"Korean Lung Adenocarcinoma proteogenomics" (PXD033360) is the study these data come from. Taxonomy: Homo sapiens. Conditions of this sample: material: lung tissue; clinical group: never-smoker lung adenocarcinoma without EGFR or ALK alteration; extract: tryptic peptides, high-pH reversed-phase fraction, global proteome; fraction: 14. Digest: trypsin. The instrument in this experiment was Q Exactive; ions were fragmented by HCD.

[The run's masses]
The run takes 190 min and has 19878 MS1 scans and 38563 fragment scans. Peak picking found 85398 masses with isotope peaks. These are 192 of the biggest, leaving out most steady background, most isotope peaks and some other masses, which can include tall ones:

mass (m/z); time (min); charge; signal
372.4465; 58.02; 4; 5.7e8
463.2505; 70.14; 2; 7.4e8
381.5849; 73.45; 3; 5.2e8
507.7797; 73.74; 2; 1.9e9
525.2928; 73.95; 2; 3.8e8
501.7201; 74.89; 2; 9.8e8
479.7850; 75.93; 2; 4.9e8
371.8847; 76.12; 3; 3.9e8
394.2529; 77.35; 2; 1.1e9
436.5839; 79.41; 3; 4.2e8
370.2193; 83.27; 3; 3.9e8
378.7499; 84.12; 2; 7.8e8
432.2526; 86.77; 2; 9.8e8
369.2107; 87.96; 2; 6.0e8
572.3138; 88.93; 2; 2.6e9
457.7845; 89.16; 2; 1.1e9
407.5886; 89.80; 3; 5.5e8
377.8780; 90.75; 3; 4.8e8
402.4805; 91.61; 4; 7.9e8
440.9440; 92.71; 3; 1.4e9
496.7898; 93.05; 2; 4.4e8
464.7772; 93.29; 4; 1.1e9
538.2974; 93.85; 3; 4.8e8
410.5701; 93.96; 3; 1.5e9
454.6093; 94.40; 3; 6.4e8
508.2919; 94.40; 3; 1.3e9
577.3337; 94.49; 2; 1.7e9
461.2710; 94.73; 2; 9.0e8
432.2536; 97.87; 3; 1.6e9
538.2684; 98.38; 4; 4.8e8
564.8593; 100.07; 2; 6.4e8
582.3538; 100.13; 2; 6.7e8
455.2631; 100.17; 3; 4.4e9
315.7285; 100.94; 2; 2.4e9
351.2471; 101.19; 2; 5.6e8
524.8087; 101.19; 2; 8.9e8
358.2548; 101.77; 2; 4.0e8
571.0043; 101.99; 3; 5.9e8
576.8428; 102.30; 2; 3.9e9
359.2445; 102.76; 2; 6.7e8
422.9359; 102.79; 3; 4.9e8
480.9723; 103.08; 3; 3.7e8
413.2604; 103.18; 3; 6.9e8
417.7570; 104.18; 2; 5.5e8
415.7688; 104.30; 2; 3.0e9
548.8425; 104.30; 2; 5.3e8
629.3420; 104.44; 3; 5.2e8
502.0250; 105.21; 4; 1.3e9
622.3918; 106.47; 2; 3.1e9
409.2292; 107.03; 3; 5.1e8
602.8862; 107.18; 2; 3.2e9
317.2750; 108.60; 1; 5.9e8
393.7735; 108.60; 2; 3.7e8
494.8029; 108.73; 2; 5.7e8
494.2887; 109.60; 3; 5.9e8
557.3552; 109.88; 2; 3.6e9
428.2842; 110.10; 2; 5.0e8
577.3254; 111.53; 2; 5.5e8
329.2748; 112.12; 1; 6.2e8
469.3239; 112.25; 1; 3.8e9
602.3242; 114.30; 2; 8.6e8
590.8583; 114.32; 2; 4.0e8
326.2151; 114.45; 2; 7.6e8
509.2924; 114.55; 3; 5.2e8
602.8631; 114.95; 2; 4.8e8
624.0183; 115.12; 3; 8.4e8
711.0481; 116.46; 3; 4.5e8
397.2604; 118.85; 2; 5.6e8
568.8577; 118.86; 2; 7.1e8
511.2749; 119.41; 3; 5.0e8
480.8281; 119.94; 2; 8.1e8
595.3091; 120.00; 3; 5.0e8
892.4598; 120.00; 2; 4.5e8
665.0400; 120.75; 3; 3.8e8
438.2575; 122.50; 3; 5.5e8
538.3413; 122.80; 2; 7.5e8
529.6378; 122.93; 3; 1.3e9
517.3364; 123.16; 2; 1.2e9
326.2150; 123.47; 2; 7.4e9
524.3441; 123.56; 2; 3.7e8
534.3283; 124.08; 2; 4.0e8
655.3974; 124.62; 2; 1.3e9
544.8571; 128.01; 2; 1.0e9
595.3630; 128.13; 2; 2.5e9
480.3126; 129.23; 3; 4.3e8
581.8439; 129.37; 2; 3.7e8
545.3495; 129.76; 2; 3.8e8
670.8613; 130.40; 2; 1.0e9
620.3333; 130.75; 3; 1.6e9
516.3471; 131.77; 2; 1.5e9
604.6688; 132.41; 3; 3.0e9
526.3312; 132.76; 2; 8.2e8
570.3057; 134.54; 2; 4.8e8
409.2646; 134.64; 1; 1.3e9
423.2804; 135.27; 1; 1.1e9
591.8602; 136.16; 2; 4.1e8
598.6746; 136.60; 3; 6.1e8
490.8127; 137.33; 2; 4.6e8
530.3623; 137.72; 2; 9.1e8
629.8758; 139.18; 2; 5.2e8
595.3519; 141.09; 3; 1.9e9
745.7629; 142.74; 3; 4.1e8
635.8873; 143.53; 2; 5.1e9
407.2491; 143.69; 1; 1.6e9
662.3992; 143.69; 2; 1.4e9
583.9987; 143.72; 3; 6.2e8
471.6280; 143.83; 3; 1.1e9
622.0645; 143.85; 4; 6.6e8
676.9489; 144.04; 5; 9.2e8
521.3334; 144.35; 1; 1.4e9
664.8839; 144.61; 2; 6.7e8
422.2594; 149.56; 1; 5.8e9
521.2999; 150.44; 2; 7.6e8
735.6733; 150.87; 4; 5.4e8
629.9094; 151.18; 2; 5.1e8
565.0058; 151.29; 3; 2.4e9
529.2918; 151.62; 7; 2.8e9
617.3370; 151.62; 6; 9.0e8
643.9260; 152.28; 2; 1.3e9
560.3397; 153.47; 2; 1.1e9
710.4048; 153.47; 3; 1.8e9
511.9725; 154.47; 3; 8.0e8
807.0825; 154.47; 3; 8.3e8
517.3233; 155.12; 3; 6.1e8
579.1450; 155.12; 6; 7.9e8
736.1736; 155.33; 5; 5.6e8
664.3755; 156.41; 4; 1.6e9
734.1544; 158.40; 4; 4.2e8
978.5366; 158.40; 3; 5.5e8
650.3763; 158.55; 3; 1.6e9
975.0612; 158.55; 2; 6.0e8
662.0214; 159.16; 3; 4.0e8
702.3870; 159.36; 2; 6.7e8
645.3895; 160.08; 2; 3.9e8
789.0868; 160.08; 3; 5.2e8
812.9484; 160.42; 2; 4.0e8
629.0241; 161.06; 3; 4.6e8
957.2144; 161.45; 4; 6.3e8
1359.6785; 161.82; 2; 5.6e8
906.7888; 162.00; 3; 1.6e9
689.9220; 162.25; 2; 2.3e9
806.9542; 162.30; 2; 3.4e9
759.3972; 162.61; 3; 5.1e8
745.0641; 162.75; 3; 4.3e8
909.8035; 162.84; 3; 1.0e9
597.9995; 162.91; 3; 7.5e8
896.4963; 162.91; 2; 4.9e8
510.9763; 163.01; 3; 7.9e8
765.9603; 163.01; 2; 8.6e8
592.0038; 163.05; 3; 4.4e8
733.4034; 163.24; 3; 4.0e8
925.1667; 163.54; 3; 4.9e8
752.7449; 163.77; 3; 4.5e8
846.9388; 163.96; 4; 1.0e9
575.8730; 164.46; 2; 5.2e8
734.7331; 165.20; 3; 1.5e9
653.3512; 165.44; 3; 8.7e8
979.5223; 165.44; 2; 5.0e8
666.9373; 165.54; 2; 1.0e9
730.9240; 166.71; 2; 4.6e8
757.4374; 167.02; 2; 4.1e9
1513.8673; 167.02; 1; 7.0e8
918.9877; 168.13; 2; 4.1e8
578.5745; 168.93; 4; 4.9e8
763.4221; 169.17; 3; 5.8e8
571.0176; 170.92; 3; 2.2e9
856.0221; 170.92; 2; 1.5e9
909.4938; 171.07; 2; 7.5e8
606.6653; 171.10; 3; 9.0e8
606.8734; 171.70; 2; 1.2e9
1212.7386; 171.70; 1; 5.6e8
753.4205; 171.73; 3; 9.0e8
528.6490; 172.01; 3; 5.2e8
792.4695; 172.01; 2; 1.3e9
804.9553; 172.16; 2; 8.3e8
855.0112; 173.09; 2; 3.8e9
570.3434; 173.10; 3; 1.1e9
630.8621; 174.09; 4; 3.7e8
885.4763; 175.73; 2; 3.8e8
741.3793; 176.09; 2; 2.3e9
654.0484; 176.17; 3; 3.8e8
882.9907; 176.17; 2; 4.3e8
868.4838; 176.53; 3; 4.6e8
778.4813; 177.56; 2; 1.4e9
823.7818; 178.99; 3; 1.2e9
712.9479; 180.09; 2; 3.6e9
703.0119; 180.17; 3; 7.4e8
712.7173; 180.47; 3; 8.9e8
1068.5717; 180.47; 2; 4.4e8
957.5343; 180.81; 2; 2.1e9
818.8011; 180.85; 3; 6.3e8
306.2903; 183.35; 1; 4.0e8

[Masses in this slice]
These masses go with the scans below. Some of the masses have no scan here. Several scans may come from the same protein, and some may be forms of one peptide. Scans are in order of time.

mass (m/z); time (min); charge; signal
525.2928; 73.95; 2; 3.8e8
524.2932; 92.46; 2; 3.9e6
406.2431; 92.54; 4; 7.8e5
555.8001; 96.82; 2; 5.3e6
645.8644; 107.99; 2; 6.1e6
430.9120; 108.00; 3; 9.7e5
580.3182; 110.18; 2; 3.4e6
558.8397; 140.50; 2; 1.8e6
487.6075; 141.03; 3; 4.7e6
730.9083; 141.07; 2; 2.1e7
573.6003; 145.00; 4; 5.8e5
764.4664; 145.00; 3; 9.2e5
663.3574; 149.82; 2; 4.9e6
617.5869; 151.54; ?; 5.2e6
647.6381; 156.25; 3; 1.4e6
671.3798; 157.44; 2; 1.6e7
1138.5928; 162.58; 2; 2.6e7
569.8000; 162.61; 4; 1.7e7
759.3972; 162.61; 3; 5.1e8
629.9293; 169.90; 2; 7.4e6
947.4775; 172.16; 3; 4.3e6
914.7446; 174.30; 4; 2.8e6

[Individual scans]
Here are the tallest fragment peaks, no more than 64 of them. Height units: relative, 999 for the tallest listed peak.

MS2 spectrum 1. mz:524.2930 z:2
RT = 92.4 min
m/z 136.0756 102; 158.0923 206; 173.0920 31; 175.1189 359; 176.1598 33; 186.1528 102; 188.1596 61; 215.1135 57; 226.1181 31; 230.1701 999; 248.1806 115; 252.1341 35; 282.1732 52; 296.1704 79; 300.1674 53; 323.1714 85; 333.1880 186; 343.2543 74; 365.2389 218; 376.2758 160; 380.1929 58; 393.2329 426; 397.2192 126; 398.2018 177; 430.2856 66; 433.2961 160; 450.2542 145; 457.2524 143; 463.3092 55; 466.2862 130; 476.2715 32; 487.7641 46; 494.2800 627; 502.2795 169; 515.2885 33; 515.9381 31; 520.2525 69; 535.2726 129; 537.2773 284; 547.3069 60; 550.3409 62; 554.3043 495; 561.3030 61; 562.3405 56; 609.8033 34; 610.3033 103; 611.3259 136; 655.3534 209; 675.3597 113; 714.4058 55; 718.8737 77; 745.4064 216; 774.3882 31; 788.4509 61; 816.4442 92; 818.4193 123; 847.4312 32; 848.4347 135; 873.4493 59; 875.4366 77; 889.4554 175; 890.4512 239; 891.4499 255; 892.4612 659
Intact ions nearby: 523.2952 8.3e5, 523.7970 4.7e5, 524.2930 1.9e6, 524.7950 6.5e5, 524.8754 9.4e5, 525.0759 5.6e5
Candidate peptides:
1. (tmt)-YTPPGAGR (prob. 99%)
Identified fragments:
| m/z | ion |
|---|---|
| 230.17 | whole tag |
| 494.28 | b2 |
| 554.30 | y6 |
| 393.23 | b1 |
| 175.12 | y1 |
| 537.28 | y6-NH3 |
| 365.24 | a1 |
| 745.41 | b5 |
| 655.35 | y7 |
| 158.09 | y1-NH3 |
| 457.25 | y5 |
| 466.29 | a2 |
| 136.08 | immonium Y |
| 816.44 | b6 |
| 323.17 | internal-PPGA |
| 788.45 | a6 |
| 380.19 | internal-PPGAG |
| 215.11 | y2-NH3 |
| 252.13 | internal-PPG |
| 515.29 | precursor-H2O^2+ |
| 476.27 | b2-H2O |
| 226.12 | internal-PGA |

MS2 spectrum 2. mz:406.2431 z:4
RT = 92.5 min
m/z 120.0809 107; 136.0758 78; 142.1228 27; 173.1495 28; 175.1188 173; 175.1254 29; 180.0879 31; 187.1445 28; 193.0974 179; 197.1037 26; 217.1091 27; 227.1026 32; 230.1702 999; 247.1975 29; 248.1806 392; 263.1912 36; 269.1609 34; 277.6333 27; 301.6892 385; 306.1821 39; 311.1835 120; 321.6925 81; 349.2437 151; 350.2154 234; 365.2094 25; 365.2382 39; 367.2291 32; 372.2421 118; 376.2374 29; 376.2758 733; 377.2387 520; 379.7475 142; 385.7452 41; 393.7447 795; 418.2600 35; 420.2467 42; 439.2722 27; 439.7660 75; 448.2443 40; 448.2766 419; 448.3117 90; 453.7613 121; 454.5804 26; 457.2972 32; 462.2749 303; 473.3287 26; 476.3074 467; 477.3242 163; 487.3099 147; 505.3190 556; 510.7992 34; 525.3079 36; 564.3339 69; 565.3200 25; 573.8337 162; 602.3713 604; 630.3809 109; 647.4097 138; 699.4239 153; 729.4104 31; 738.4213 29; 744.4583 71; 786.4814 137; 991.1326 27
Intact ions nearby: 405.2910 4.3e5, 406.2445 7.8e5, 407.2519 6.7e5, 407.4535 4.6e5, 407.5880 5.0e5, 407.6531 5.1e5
Candidate peptides:
1. (tmt)-FVPGRHPPEK(tmt) (prob. 99%)
Identified fragments:
| m/z | ion |
|---|---|
| 230.17 | whole tag |
| 393.74 | b5^2+ |
| 376.28 | y1 |
| 602.37 | y3 |
| 505.32 | y2 |
| 377.24 | b1 |
| 476.31 | b2 |
| 301.69 | y3^2+ |
| 462.27 | b6^2+ |
| 350.22 | y4^2+ |
| 573.83 | y8^2+ |
| 699.42 | y4 |
| 349.24 | a1 |
| 487.31 | y2-H2O |
| 786.48 | b5 |
| 453.76 | b6-NH3^2+ |
| 311.18 | internal-PGR |
| 630.38 | b4 |
| 120.08 | immonium F |
| 448.31 | a2 |
| 448.24 | internal-PGRH |
| 525.31 | y7^2+ |
| 510.80 | b7^2+ |
| 227.10 | internal-PE |
| 565.32 | y8-NH3^2+ |

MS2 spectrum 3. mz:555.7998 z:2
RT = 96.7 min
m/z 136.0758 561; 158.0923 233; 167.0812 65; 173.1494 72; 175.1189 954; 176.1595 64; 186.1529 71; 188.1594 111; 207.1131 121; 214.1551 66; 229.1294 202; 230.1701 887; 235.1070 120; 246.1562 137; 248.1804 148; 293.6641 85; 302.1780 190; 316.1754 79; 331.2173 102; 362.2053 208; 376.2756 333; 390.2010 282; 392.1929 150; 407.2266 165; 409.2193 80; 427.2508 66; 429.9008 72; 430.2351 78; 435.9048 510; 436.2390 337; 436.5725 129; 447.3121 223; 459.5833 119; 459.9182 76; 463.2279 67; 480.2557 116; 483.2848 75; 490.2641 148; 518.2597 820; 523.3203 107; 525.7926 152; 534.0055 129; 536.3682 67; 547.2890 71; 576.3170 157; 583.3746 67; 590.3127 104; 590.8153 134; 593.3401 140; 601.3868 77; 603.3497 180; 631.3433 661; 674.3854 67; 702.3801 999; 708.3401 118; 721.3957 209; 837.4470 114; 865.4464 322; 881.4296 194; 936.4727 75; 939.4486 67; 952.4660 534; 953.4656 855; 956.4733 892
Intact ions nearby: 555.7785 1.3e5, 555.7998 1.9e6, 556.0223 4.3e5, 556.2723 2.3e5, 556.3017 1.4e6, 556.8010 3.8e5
Candidate peptides:
1. (tmt)-C(cam)QIAYAR (prob. 99%)
Identified fragments:
| m/z | ion |
|---|---|
| 702.38 | b4 |
| 175.12 | y1 |
| 230.17 | whole tag |
| 518.26 | b2 |
| 631.34 | b3 |
| 136.08 | immonium Y |
| 865.45 | b5 |
| 390.20 | b1 |
| 158.09 | y1-NH3 |
| 721.40 | y6 |
| 362.21 | a1 |
| 229.13 | y2-NH3 |
| 603.35 | a3 |
| 576.32 | y5-NH3 |
| 392.19 | y3-NH3 |
| 490.26 | a2 |
| 593.34 | y5 |
| 246.16 | y2 |
| 207.11 | internal-AY-CO |
| 235.11 | internal-AY |
| 480.26 | y4 |
| 837.45 | a5 |
| 409.22 | y3 |
| 936.47 | b6 |
| 547.29 | precursor-NH3^2+ |
| 674.39 | a4 |
| 463.23 | y4-NH3 |

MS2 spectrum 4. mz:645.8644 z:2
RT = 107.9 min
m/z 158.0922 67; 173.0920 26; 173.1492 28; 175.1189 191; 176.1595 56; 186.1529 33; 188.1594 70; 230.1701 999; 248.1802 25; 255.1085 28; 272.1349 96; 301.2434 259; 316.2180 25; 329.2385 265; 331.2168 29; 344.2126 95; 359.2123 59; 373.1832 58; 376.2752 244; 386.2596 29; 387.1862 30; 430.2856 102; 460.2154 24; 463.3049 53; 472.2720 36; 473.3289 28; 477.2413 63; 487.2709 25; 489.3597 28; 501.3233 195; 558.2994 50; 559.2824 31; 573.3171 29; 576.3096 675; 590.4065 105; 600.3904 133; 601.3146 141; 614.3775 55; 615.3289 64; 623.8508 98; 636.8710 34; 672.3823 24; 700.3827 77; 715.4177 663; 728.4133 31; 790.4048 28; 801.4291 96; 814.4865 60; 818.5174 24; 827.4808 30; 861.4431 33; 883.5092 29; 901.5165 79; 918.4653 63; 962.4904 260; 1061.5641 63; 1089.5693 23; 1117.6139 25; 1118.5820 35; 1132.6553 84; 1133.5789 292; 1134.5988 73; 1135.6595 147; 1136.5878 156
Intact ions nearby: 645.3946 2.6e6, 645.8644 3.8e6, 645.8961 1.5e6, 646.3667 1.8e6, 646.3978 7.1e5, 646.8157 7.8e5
Candidate peptides:
1. (tmt)-VTAVDVSTNR (prob. 99%)
Identified fragments:
| m/z | ion |
|---|---|
| 230.17 | whole tag |
| 576.31 | y5 |
| 715.42 | b5 |
| 329.24 | b1 |
| 962.49 | y9 |
| 301.24 | a1 |
| 501.32 | b3 |
| 175.12 | y1 |
| 600.39 | b4 |
| 430.29 | b2 |
| 272.13 | y2-NH3 |
| 901.52 | b7 |
| 158.09 | y1-NH3 |
| 477.24 | y4 |
| 814.49 | b6 |
| 373.18 | y3-NH3 |
| 558.30 | y5-H2O |
| 861.44 | y8 |
| 559.28 | y5-NH3 |
| 387.19 | internal-TAVD |
| 883.51 | b7-H2O |
| 473.33 | a3 |
| 790.40 | y7 |
| 173.09 | internal-TA |
| 460.22 | y4-NH3 |

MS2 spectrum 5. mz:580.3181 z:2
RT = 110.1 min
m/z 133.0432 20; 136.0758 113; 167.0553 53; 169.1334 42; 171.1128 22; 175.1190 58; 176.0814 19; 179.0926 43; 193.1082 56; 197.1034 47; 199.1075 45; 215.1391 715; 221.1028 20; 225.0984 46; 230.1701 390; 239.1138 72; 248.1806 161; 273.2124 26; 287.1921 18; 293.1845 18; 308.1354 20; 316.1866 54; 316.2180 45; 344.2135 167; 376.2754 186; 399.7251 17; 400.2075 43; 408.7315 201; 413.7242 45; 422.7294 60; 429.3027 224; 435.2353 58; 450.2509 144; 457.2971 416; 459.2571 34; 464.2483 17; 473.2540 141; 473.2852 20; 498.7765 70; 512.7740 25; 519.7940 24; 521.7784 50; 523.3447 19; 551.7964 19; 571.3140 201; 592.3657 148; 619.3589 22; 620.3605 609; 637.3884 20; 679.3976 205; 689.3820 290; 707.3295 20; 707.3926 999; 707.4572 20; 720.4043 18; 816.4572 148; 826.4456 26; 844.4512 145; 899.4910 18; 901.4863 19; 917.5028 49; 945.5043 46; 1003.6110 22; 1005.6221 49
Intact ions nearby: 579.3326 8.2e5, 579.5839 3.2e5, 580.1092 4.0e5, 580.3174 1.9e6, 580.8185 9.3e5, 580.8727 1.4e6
Candidate peptides:
1. (tmt)-GGIYSHTPV (prob. 99%)
Identified fragments:
| m/z | ion |
|---|---|
| 707.39 | b5 |
| 215.14 | y2 |
| 620.36 | b4 |
| 457.30 | b3 |
| 230.17 | whole tag |
| 689.38 | b5-H2O |
| 429.30 | a3 |
| 679.40 | a5 |
| 571.31 | precursor-H2O^2+ |
| 344.21 | b2 |
| 592.37 | a4 |
| 816.46 | a6 |
| 844.45 | b6 |
| 473.25 | b7^2+ |
| 136.08 | immonium Y |
| 239.11 | internal-HT |
| 422.73 | b6^2+ |
| 435.24 | y4-H2O |
| 316.19 | y3 |
| 521.78 | b8^2+ |
| 917.50 | a7 |
| 197.10 | internal-SH-CO |
| 945.50 | b7 |
| 225.10 | internal-SH |
| 199.11 | internal-TP |
| 316.22 | a2 |
| 413.72 | b6-H2O^2+ |
| 826.45 | b6-H2O |
| 512.77 | b8-H2O^2+ |
| 171.11 | internal-GI |
| 221.10 | internal-HT-H2O |
| 287.19 | b1 |
| 464.25 | b7-H2O^2+ |

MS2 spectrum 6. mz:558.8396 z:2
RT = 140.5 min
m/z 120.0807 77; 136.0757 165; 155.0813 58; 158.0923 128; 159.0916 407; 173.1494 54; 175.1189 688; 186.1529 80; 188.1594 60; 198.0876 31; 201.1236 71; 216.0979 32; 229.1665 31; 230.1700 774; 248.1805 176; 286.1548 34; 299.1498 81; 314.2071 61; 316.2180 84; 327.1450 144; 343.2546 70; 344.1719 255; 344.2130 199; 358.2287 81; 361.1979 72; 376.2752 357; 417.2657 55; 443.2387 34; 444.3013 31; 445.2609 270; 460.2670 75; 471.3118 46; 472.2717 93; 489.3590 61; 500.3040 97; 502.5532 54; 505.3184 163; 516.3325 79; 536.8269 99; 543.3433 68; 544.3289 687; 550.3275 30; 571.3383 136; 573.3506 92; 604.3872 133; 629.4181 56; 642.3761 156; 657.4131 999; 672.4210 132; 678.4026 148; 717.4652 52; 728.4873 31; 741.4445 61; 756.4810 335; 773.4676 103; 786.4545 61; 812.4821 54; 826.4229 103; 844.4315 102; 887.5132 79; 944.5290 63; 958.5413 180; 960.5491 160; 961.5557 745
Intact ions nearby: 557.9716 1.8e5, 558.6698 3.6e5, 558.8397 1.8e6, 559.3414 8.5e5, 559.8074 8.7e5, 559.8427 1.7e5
Candidate peptides:
1. (tmt)-NTVLVWR (prob. 99%)
Identified fragments:
| m/z | ion |
|---|---|
| 657.41 | b4 |
| 230.17 | whole tag |
| 175.12 | y1 |
| 544.33 | b3 |
| 159.09 | immonium W |
| 756.48 | b5 |
| 445.26 | b2 |
| 344.17 | y2-NH3 |
| 344.21 | b1 |
| 672.42 | y5 |
| 158.09 | y1-NH3 |
| 773.47 | y6 |
| 573.35 | y4 |
| 316.22 | a1 |
| 516.33 | a3 |
| 460.27 | y3 |
| 361.20 | y2 |
| 201.12 | internal-TV |
| 314.21 | internal-TVL |
| 629.42 | a4 |
| 417.27 | a2 |
| 443.24 | y3-NH3 |
| 286.15 | internal-VW |
| 728.49 | a5 |
| 550.33 | precursor-NH3^2+ |

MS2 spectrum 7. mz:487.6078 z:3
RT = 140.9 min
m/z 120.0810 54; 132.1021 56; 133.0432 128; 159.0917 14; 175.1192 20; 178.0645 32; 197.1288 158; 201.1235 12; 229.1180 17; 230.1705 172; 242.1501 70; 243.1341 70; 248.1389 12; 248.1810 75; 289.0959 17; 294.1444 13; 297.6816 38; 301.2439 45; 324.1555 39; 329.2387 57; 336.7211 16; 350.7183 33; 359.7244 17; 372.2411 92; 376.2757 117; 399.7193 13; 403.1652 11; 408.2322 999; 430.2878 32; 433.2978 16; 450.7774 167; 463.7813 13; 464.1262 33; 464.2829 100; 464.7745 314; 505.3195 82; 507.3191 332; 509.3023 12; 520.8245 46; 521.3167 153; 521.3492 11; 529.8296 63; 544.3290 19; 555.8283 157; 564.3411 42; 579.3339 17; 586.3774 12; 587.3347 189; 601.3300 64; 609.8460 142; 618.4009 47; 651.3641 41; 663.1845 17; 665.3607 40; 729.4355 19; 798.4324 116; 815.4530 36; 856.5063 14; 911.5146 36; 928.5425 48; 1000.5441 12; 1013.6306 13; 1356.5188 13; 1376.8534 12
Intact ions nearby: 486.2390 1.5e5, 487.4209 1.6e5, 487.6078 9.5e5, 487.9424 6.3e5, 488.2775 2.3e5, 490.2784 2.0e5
Candidate peptides:
1. (tmt)-VTNRDIIC(cam)QI (prob. 99%)
Identified fragments:
| m/z | ion |
|---|---|
| 408.23 | b5^2+ |
| 464.77 | b6^2+ |
| 230.17 | whole tag |
| 521.32 | b7^2+ |
| 133.04 | immonium C(cam) |
| 798.43 | b5-NH3 |
| 243.13 | y2-NH3 |
| 242.15 | y2-H2O |
| 601.33 | b8^2+ |
| 329.24 | b1 |
| 132.10 | y1 |
| 928.54 | b6 |
| 301.24 | a1 |
| 665.36 | b9^2+ |
| 815.45 | b5 |
| 911.51 | b6-NH3 |
| 350.72 | b4^2+ |
| 430.29 | b2 |
| 544.33 | b3 |
| 229.12 | internal-DI |
| 289.10 | internal-C(cam)Q |
| 399.72 | b5-NH3^2+ |
| 201.12 | internal-DI-CO |
| 403.17 | y3-NH3 |

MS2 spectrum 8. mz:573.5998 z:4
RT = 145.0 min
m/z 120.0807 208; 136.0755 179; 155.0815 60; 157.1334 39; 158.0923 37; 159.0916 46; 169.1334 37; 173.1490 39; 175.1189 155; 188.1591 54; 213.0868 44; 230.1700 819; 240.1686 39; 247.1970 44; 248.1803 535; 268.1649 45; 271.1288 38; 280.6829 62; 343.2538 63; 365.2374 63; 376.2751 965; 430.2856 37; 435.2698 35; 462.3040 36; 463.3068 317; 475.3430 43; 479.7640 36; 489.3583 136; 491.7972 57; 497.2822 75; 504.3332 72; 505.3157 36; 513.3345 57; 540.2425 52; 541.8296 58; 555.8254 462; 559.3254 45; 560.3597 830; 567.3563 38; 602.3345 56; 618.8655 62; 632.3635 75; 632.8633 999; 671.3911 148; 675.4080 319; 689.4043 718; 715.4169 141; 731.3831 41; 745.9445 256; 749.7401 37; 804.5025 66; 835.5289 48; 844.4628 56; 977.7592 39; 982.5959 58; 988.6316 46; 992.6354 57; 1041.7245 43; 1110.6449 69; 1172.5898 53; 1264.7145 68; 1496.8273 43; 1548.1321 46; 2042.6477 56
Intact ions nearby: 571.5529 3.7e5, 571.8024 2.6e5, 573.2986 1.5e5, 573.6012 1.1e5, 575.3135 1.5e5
Candidate peptides:
1. (tmt)-SLREPVAQPGLLLQPSK(tmt) (prob. 98%)
Identified fragments:
| m/z | ion |
|---|---|
| 632.86 | b10^2+ |
| 376.28 | y1 |
| 560.36 | y3 |
| 230.17 | whole tag |
| 689.40 | b11^2+ |
| 555.83 | b8^2+ |
| 463.31 | y2 |
| 745.94 | b12^2+ |
| 671.39 | y4-NH3 |
| 1110.64 | b8 |
| 1264.71 | b10 |
| 280.68 | y3^2+ |
| 155.08 | internal-PG |
| 491.80 | b7^2+ |
| 268.16 | internal-PVA |
| 430.29 | b2 |

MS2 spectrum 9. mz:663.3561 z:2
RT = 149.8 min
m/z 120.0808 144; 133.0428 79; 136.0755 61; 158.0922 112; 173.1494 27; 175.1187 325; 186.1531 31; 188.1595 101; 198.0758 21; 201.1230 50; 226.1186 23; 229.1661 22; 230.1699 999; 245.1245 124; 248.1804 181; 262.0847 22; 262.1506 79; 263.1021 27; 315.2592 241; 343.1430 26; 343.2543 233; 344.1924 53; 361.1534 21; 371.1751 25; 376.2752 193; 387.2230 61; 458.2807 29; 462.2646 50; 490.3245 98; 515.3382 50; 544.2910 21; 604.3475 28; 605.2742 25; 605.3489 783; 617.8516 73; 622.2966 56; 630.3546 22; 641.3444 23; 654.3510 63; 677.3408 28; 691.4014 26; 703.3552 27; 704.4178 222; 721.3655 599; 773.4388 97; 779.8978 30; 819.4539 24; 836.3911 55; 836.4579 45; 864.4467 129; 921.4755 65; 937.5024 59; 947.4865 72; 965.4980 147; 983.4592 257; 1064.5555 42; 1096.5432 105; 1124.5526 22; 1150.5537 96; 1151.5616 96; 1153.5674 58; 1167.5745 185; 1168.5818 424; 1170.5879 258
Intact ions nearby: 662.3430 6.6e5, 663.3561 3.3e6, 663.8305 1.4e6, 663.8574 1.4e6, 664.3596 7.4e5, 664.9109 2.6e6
Candidate peptides:
1. (tmt)-LFDVC(cam)TVSR (prob. 99%)
Identified fragments:
| m/z | ion |
|---|---|
| 230.17 | whole tag |
| 605.35 | b3 |
| 721.37 | y6 |
| 175.12 | y1 |
| 983.46 | y8 |
| 315.26 | a1 |
| 343.25 | b1 |
| 704.42 | b4 |
| 965.50 | b6 |
| 120.08 | immonium F |
| 864.45 | b5 |
| 245.12 | y2-NH3 |
| 158.09 | y1-NH3 |
| 490.32 | b2 |
| 262.15 | y2 |
| 133.04 | immonium C(cam) |
| 947.49 | b6-H2O |
| 654.35 | precursor-H2O^2+ |
| 937.50 | a6 |
| 622.30 | y5 |
| 836.39 | y7 |
| 344.19 | y3-NH3 |
| 462.26 | y4 |
| 201.12 | internal-TV |
| 836.46 | a5 |
| 1064.56 | b7 |
| 263.10 | internal-FD |
| 703.36 | y6-H2O |
| 343.14 | internal-VC(cam)T-H2O |
| 605.27 | y5-NH3 |
| 262.08 | internal-C(cam)T |
| 361.15 | internal-VC(cam)T |

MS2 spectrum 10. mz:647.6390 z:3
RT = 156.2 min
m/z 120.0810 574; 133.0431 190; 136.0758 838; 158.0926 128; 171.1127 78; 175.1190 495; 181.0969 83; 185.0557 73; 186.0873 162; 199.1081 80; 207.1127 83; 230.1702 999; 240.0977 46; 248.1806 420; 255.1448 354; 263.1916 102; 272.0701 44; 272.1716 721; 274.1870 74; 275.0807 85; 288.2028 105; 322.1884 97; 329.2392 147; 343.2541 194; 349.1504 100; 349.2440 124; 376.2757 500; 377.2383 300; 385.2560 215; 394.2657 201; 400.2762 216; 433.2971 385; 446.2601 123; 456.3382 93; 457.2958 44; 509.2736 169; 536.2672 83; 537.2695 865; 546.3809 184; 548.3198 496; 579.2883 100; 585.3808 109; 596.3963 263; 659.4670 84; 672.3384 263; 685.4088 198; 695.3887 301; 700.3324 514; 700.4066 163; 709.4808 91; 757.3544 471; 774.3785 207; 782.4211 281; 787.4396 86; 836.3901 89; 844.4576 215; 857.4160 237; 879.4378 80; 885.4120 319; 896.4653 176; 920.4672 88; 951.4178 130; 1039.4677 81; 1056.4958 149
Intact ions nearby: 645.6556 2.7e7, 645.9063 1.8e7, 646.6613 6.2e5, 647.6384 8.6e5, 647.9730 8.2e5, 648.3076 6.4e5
Candidate peptides:
1. (tmt)-FC(cam)YGQC(cam)NSFYIPR (prob. 99%)
Identified fragments:
| m/z | ion |
|---|---|
| 230.17 | whole tag |
| 537.27 | b2 |
| 136.08 | immonium Y |
| 272.17 | y2 |
| 120.08 | immonium F |
| 700.33 | b3 |
| 548.32 | y4 |
| 175.12 | y1 |
| 757.35 | b4 |
| 255.14 | y2-NH3 |
| 885.41 | b5 |
| 695.39 | y5 |
| 377.24 | b1 |
| 782.42 | y6 |
| 672.34 | a3 |
| 857.42 | a5 |
| 385.26 | y3 |
| 133.04 | immonium C(cam) |
| 896.47 | y7 |
| 509.27 | a2 |
| 186.09 | internal-GQ |
| 1056.50 | y8 |
| 158.09 | y1-NH3 |
| 349.24 | a1 |
| 349.15 | internal-YGQ |
| 275.08 | internal-C(cam)N |
| 1039.47 | y8-NH3 |
| 879.44 | y7-NH3 |

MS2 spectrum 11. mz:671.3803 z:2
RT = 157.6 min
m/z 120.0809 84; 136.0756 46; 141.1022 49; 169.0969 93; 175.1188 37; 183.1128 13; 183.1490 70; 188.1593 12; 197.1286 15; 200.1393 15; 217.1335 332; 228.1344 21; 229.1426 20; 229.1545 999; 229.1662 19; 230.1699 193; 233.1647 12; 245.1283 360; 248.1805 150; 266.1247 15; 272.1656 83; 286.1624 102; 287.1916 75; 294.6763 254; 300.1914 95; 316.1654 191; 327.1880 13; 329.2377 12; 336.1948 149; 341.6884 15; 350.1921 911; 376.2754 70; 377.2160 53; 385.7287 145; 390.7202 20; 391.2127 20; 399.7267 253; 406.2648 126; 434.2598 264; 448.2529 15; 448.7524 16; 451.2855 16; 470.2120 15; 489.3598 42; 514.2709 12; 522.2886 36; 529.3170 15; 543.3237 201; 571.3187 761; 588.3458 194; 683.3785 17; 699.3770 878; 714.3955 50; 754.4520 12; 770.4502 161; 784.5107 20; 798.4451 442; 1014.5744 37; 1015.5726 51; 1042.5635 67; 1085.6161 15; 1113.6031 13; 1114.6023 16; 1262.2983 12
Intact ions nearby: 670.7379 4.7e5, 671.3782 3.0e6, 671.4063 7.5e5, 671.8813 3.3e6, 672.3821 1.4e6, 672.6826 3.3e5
Candidate peptides:
1. (tmt)-GFHQVPFAPI (prob. 99%)
Identified fragments:
| m/z | ion |
|---|---|
| 229.15 | y2 |
| 699.38 | b4 |
| 571.32 | b3 |
| 798.45 | b5 |
| 245.13 | internal-PF |
| 217.13 | internal-PF-CO |
| 434.26 | b2 |
| 399.73 | b5^2+ |
| 543.32 | a3 |
| 230.17 | whole tag |
| 316.17 | internal-PFA |
| 770.45 | a5 |
| 406.26 | a2 |
| 300.19 | y3 |
| 169.10 | internal-AP |
| 120.08 | immonium F |
| 287.19 | b1 |
| 1042.56 | b7 |
| 141.10 | internal-AP-CO |
| 1014.57 | a7 |
| 228.13 | internal-QV |
| 391.21 | b5-NH3^2+ |
| 390.72 | b5-H2O^2+ |
| 448.75 | b6^2+ isotope |
| 1114.60 | b8 isotope |
| 448.25 | b6^2+ |
| 266.12 | internal-HQ |
| 200.14 | internal-QV-CO |
| 197.13 | internal-VP |
| 1113.60 | b8 |

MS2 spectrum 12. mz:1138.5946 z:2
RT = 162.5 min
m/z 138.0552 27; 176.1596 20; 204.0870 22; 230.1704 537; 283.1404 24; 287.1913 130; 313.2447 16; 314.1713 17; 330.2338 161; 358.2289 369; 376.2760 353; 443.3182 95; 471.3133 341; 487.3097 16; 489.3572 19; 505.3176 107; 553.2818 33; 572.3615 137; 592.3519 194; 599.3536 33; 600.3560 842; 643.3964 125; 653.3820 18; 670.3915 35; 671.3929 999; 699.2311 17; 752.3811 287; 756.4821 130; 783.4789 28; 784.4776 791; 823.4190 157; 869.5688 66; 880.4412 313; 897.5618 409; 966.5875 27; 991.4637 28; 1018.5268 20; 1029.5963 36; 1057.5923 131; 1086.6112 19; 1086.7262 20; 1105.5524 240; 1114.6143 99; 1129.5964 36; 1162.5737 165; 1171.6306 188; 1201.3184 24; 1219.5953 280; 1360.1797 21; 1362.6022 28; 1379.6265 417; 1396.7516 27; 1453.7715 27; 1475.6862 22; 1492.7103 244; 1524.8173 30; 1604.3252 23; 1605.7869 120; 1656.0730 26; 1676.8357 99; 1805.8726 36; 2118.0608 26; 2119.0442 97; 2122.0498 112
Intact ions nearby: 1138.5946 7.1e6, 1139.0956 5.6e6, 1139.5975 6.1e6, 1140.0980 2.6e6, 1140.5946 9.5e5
Candidate peptides:
1. (tmt)-GALEALLC(cam)GGPQGAC(cam)SEK(tmt) (prob. 99%)
Identified fragments:
| m/z | ion |
|---|---|
| 671.39 | b5 |
| 600.36 | b4 |
| 784.48 | b6 |
| 230.17 | whole tag |
| 1379.63 | y11 |
| 897.56 | b7 |
| 358.23 | b2 |
| 376.28 | y1 |
| 471.31 | b3 |
| 880.44 | y6 |
| 752.38 | y4 |
| 1219.60 | y10 |
| 1492.71 | y12 |
| 1105.55 | y8 |
| 592.35 | y3 |
| 1171.63 | b10 |
| 1162.57 | y9 |
| 330.23 | a2 |
| 823.42 | y5 |
| 572.36 | a4 |
| 1057.59 | b8 |
| 756.48 | a6 |
| 287.19 | b1 |
| 643.40 | a5 |
| 1605.79 | y13 |
| 505.32 | y2 |
| 1114.61 | b9 |
| 1676.84 | y14 |
| 443.32 | a3 |
| 869.57 | a7 |
| 1029.60 | a8 |
| 1805.87 | y15 |
| 1129.60 | precursor-H2O^2+ |
| 1524.82 | b14 |
| 1362.60 | y11-NH3 |
| 991.46 | y7-NH3 |
| 1453.77 | b13 |
| 1396.75 | b12 |
| 283.14 | internal-GPQ |
| 1475.69 | y12-NH3 |
| 653.38 | b5-H2O |
| 314.17 | internal-ALE |
| 487.31 | y2-H2O |

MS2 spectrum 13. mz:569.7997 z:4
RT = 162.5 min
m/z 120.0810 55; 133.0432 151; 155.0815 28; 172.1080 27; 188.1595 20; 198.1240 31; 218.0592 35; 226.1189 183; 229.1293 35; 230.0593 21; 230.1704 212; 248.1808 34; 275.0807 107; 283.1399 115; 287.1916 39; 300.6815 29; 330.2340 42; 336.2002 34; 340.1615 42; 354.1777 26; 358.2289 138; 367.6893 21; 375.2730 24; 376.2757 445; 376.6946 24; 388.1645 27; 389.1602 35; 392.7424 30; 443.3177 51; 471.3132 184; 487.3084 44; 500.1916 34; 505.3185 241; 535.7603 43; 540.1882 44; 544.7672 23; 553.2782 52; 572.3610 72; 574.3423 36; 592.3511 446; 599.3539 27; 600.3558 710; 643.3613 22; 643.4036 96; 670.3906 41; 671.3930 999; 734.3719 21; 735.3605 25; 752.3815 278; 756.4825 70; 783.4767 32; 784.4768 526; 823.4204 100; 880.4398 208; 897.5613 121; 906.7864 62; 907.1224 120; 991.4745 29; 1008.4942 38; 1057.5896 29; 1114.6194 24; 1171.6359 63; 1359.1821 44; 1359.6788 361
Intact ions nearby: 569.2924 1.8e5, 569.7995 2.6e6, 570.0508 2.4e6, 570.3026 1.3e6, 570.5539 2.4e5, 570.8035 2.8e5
The same neutral mass as scan 12, in a different charge state and at about the same time. The peaks in common include that scan's b9, b10, y1, y2, y3, y4, y5 and y6.
Candidate peptides:
1. (tmt)-GALEALLC(cam)GGPQGAC(cam)SEK(tmt) (prob. 99%)
Identified fragments:
| m/z | ion |
|---|---|
| 671.39 | b5 |
| 600.36 | b4 |
| 784.48 | b6 |
| 592.35 | y3 |
| 376.28 | y1 |
| 752.38 | y4 |
| 505.32 | y2 |
| 230.17 | whole tag |
| 880.44 | y6 |
| 471.31 | b3 |
| 226.12 | internal-PQ |
| 133.04 | immonium C(cam) |
| 358.23 | b2 |
| 897.56 | b7 |
| 283.14 | internal-GPQ |
| 275.08 | internal-C(cam)GG |
| 823.42 | y5 |
| 572.36 | a4 |
| 756.48 | a6 |
| 1171.64 | b10 |
| 553.28 | y8^2+ |
| 443.32 | a3 |
| 487.31 | y2-H2O |
| 340.16 | internal-GGPQ |
| 330.23 | a2 |
| 287.19 | b1 |
| 1008.49 | y7 |
| 574.34 | y3-H2O |
| 218.06 | internal-C(cam)G |
| 198.12 | internal-PQ-CO |
| 1057.59 | b8 |
| 991.47 | y7-NH3 |
| 155.08 | internal-GP |
| 388.16 | internal-LC(cam)GG |
| 354.18 | internal-PQGA |
| 735.36 | y4-NH3 |
| 376.69 | y4^2+ |
| 1114.62 | b9 |
| 544.77 | y8-NH3^2+ |
| 367.69 | y4-H2O^2+ |
| 734.37 | y4-H2O |

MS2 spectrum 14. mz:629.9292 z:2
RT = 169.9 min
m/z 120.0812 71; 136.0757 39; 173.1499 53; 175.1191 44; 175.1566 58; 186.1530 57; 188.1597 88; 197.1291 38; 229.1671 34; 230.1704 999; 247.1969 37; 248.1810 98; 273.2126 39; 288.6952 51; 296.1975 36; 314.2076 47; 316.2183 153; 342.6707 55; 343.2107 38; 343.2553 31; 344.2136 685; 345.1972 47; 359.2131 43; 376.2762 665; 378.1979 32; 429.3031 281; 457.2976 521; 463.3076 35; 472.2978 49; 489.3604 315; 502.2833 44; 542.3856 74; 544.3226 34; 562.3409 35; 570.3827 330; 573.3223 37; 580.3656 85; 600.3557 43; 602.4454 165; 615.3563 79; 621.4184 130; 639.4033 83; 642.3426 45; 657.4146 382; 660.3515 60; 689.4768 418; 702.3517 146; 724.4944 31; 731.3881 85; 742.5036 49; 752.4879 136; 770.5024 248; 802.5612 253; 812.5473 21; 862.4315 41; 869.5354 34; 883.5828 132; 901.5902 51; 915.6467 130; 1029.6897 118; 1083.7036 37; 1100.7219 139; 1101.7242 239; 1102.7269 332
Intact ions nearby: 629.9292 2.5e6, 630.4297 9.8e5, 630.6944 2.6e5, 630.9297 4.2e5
Candidate peptides:
1. (tmt)-NLLSLLK(tmt) (prob. 99%)
Identified fragments:
| m/z | ion |
|---|---|
| 230.17 | whole tag |
| 344.21 | b1 |
| 376.28 | y1 |
| 457.30 | b2 |
| 689.48 | y4 |
| 657.41 | b4 |
| 570.38 | b3 |
| 489.36 | y2 |
| 429.30 | a2 |
| 802.56 | y5 |
| 770.50 | b5 |
| 602.45 | y3 |
| 316.22 | a1 |
| 752.49 | b5-H2O |
| 883.58 | b6 |
| 621.42 | precursor-NH3^2+ |
| 915.65 | y6 |
| 639.40 | b4-H2O |
| 542.39 | a3 |
| 742.50 | a5 |
| 314.21 | internal-LLS |
| 296.20 | internal-LLS-H2O |

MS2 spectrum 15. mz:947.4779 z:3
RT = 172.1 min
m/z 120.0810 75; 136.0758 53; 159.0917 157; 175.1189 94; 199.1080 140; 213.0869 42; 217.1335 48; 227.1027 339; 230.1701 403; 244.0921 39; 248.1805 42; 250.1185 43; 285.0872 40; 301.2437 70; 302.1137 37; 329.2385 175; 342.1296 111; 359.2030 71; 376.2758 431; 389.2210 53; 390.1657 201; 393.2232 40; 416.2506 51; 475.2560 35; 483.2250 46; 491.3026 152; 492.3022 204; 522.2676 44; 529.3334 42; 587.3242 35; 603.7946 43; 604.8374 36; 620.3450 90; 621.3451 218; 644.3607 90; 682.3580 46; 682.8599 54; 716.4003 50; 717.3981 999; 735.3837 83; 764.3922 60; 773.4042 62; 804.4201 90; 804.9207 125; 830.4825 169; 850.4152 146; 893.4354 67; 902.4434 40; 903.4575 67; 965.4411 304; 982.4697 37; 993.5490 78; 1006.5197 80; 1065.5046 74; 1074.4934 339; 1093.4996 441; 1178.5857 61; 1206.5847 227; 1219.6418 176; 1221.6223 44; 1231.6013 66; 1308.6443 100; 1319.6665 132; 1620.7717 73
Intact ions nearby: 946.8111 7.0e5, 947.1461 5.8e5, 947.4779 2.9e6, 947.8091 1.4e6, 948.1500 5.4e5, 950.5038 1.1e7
Candidate peptides:
1. (tmt)-VYENDDQLLWDPEYLPEDK(tmt) selected as M+1 (prob. 90%)
Identified fragments:
| m/z | ion |
|---|---|
| 717.40 | y4 |
| 1093.50 | b7 |
| 376.28 | y1 |
| 230.17 | whole tag |
| 227.10 | internal-PE |
| 965.44 | b6 |
| 1206.58 | b8 |
| 621.35 | b3 |
| 492.30 | b2 |
| 390.17 | internal-PEY |
| 1219.64 | y8 |
| 329.24 | b1 |
| 830.48 | y5 |
| 159.09 | immonium W |
| 491.30 | y2 |
| 850.42 | b5 |
| 199.11 | internal-PE-CO |
| 1319.67 | b9 |
| 342.13 | internal-DPE |
| 620.35 | y3 |
| 735.38 | b4 |
| 993.55 | y6 |
| 1065.50 | a7 |
| 1620.77 | b11 |
| 359.20 | y4^2+ |
| 301.24 | a1 |
| 1178.59 | a8 |
| 136.08 | immonium Y |
| 213.09 | internal-DP |
| 244.09 | internal-EN |
| 302.11 | internal-WD |

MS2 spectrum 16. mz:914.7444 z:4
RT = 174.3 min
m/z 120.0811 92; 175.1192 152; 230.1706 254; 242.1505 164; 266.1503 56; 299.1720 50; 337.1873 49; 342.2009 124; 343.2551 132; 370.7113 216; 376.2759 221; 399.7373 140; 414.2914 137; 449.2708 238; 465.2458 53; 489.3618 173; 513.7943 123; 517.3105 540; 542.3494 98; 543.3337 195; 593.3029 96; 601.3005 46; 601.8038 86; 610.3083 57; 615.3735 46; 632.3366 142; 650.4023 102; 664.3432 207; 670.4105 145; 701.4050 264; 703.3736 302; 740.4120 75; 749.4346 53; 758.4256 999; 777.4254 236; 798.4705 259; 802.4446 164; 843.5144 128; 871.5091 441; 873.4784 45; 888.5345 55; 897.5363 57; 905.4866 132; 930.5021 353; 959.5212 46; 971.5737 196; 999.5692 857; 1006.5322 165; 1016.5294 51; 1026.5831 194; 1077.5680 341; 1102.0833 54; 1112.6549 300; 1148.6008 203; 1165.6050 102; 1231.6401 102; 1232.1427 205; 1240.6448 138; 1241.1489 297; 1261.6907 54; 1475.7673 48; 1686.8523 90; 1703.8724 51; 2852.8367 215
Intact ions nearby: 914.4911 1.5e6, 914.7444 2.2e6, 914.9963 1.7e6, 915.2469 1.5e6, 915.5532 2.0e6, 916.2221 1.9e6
Candidate peptides:
1. (tmt)-LAEGTGLQIPPAAQQALQM(ox)SGSLAFGAVADLQTR (prob. 90%)
Identified fragments:
| m/z | ion |
|---|---|
| 758.43 | b6 |
| 999.57 | b8 |
| 517.31 | y4 |
| 871.51 | b7 |
| 930.50 | y9 |
| 1077.57 | y10 |
| 703.37 | y6 |
| 1112.65 | b9 |
| 701.41 | b5 |
| 230.17 | whole tag |
| 1148.60 | y11 |
| 971.57 | a8 |
| 543.33 | b3 |
| 802.44 | y7 |
| 242.15 | internal-LQ |
| 175.12 | y1 |
| 632.34 | y5 |
| 414.29 | b2 |
| 343.26 | b1 |
| 843.51 | a7 |
| 593.30 | internal-PPAAQQ |
| 120.08 | immonium F |
| 740.41 | b6-H2O |
| 266.15 | internal-PPA |
| 1261.69 | y12 |
| 465.25 | internal-PPAAQ |
| 1703.87 | y17-CH4SO |
| 299.17 | internal-GLQ |
| 337.19 | internal-PPAA |
| 873.48 | y8 |

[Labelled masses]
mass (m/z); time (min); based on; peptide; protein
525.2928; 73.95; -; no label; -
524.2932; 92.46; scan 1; (tmt)-YTPPGAGR; FLNC
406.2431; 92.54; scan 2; (tmt)-FVPGRHPPEK(tmt); HSPA12B
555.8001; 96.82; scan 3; (tmt)-C(cam)QIAYAR; RPL5
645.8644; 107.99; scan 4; (tmt)-VTAVDVSTNR; HSPA12B
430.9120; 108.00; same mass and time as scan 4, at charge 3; (tmt)-VTAVDVSTNR; HSPA12B
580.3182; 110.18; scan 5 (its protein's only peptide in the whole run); (tmt)-GGIYSHTPV; TINAGL1 (rests on one peptide)
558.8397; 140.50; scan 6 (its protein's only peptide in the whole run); (tmt)-NTVLVWR; PDGFC (rests on one peptide)
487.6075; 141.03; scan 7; (tmt)-VTNRDIIC(cam)QI; RPL5
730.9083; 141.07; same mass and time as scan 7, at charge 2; (tmt)-VTNRDIIC(cam)QI; RPL5
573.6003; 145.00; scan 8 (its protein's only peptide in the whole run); (tmt)-SLREPVAQPGLLLQPSK(tmt); TANC1 (rests on one peptide)
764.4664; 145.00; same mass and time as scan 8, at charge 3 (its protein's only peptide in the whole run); (tmt)-SLREPVAQPGLLLQPSK(tmt); TANC1 (rests on one peptide)
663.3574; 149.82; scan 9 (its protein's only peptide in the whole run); (tmt)-LFDVC(cam)TVSR; CDK6 (rests on one peptide)
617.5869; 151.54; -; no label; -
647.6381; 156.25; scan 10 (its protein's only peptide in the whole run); (tmt)-FC(cam)YGQC(cam)NSFYIPR; GREM1 (or a close relative) (rests on one peptide)
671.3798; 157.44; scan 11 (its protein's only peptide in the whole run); (tmt)-GFHQVPFAPI; QARS1 (rests on one peptide)
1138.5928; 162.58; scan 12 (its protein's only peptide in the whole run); (tmt)-GALEALLC(cam)GGPQGAC(cam)SEK(tmt); MZB1 (rests on one peptide)
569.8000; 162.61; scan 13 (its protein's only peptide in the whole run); (tmt)-GALEALLC(cam)GGPQGAC(cam)SEK(tmt); MZB1 (rests on one peptide)
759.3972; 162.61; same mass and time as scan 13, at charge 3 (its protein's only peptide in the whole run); (tmt)-GALEALLC(cam)GGPQGAC(cam)SEK(tmt); MZB1 (rests on one peptide)
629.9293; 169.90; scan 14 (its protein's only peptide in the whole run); (tmt)-NLLSLLK(tmt); ZEB1 (rests on one peptide)
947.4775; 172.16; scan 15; (tmt)-VYENDDQLLWDPEYLPEDK(tmt) selected as M+1; -
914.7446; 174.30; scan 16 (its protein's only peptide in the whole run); (tmt)-LAEGTGLQIPPAAQQALQM(ox)SGSLAFGAVADLQTR; RBM39 (rests on one peptide)

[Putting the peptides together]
- Scans 2 and 4: 2 peptides of Heat shock 70 kDa protein 12B (HSPA12B, Q96MM6). These scans cover residues 551-560 and 666-675 of its 686 residues.
- Scans 3 and 7: 2 peptides of Large ribosomal subunit protein uL18 (RPL5, P46777). These scans cover residues 55-68 of its 297 residues.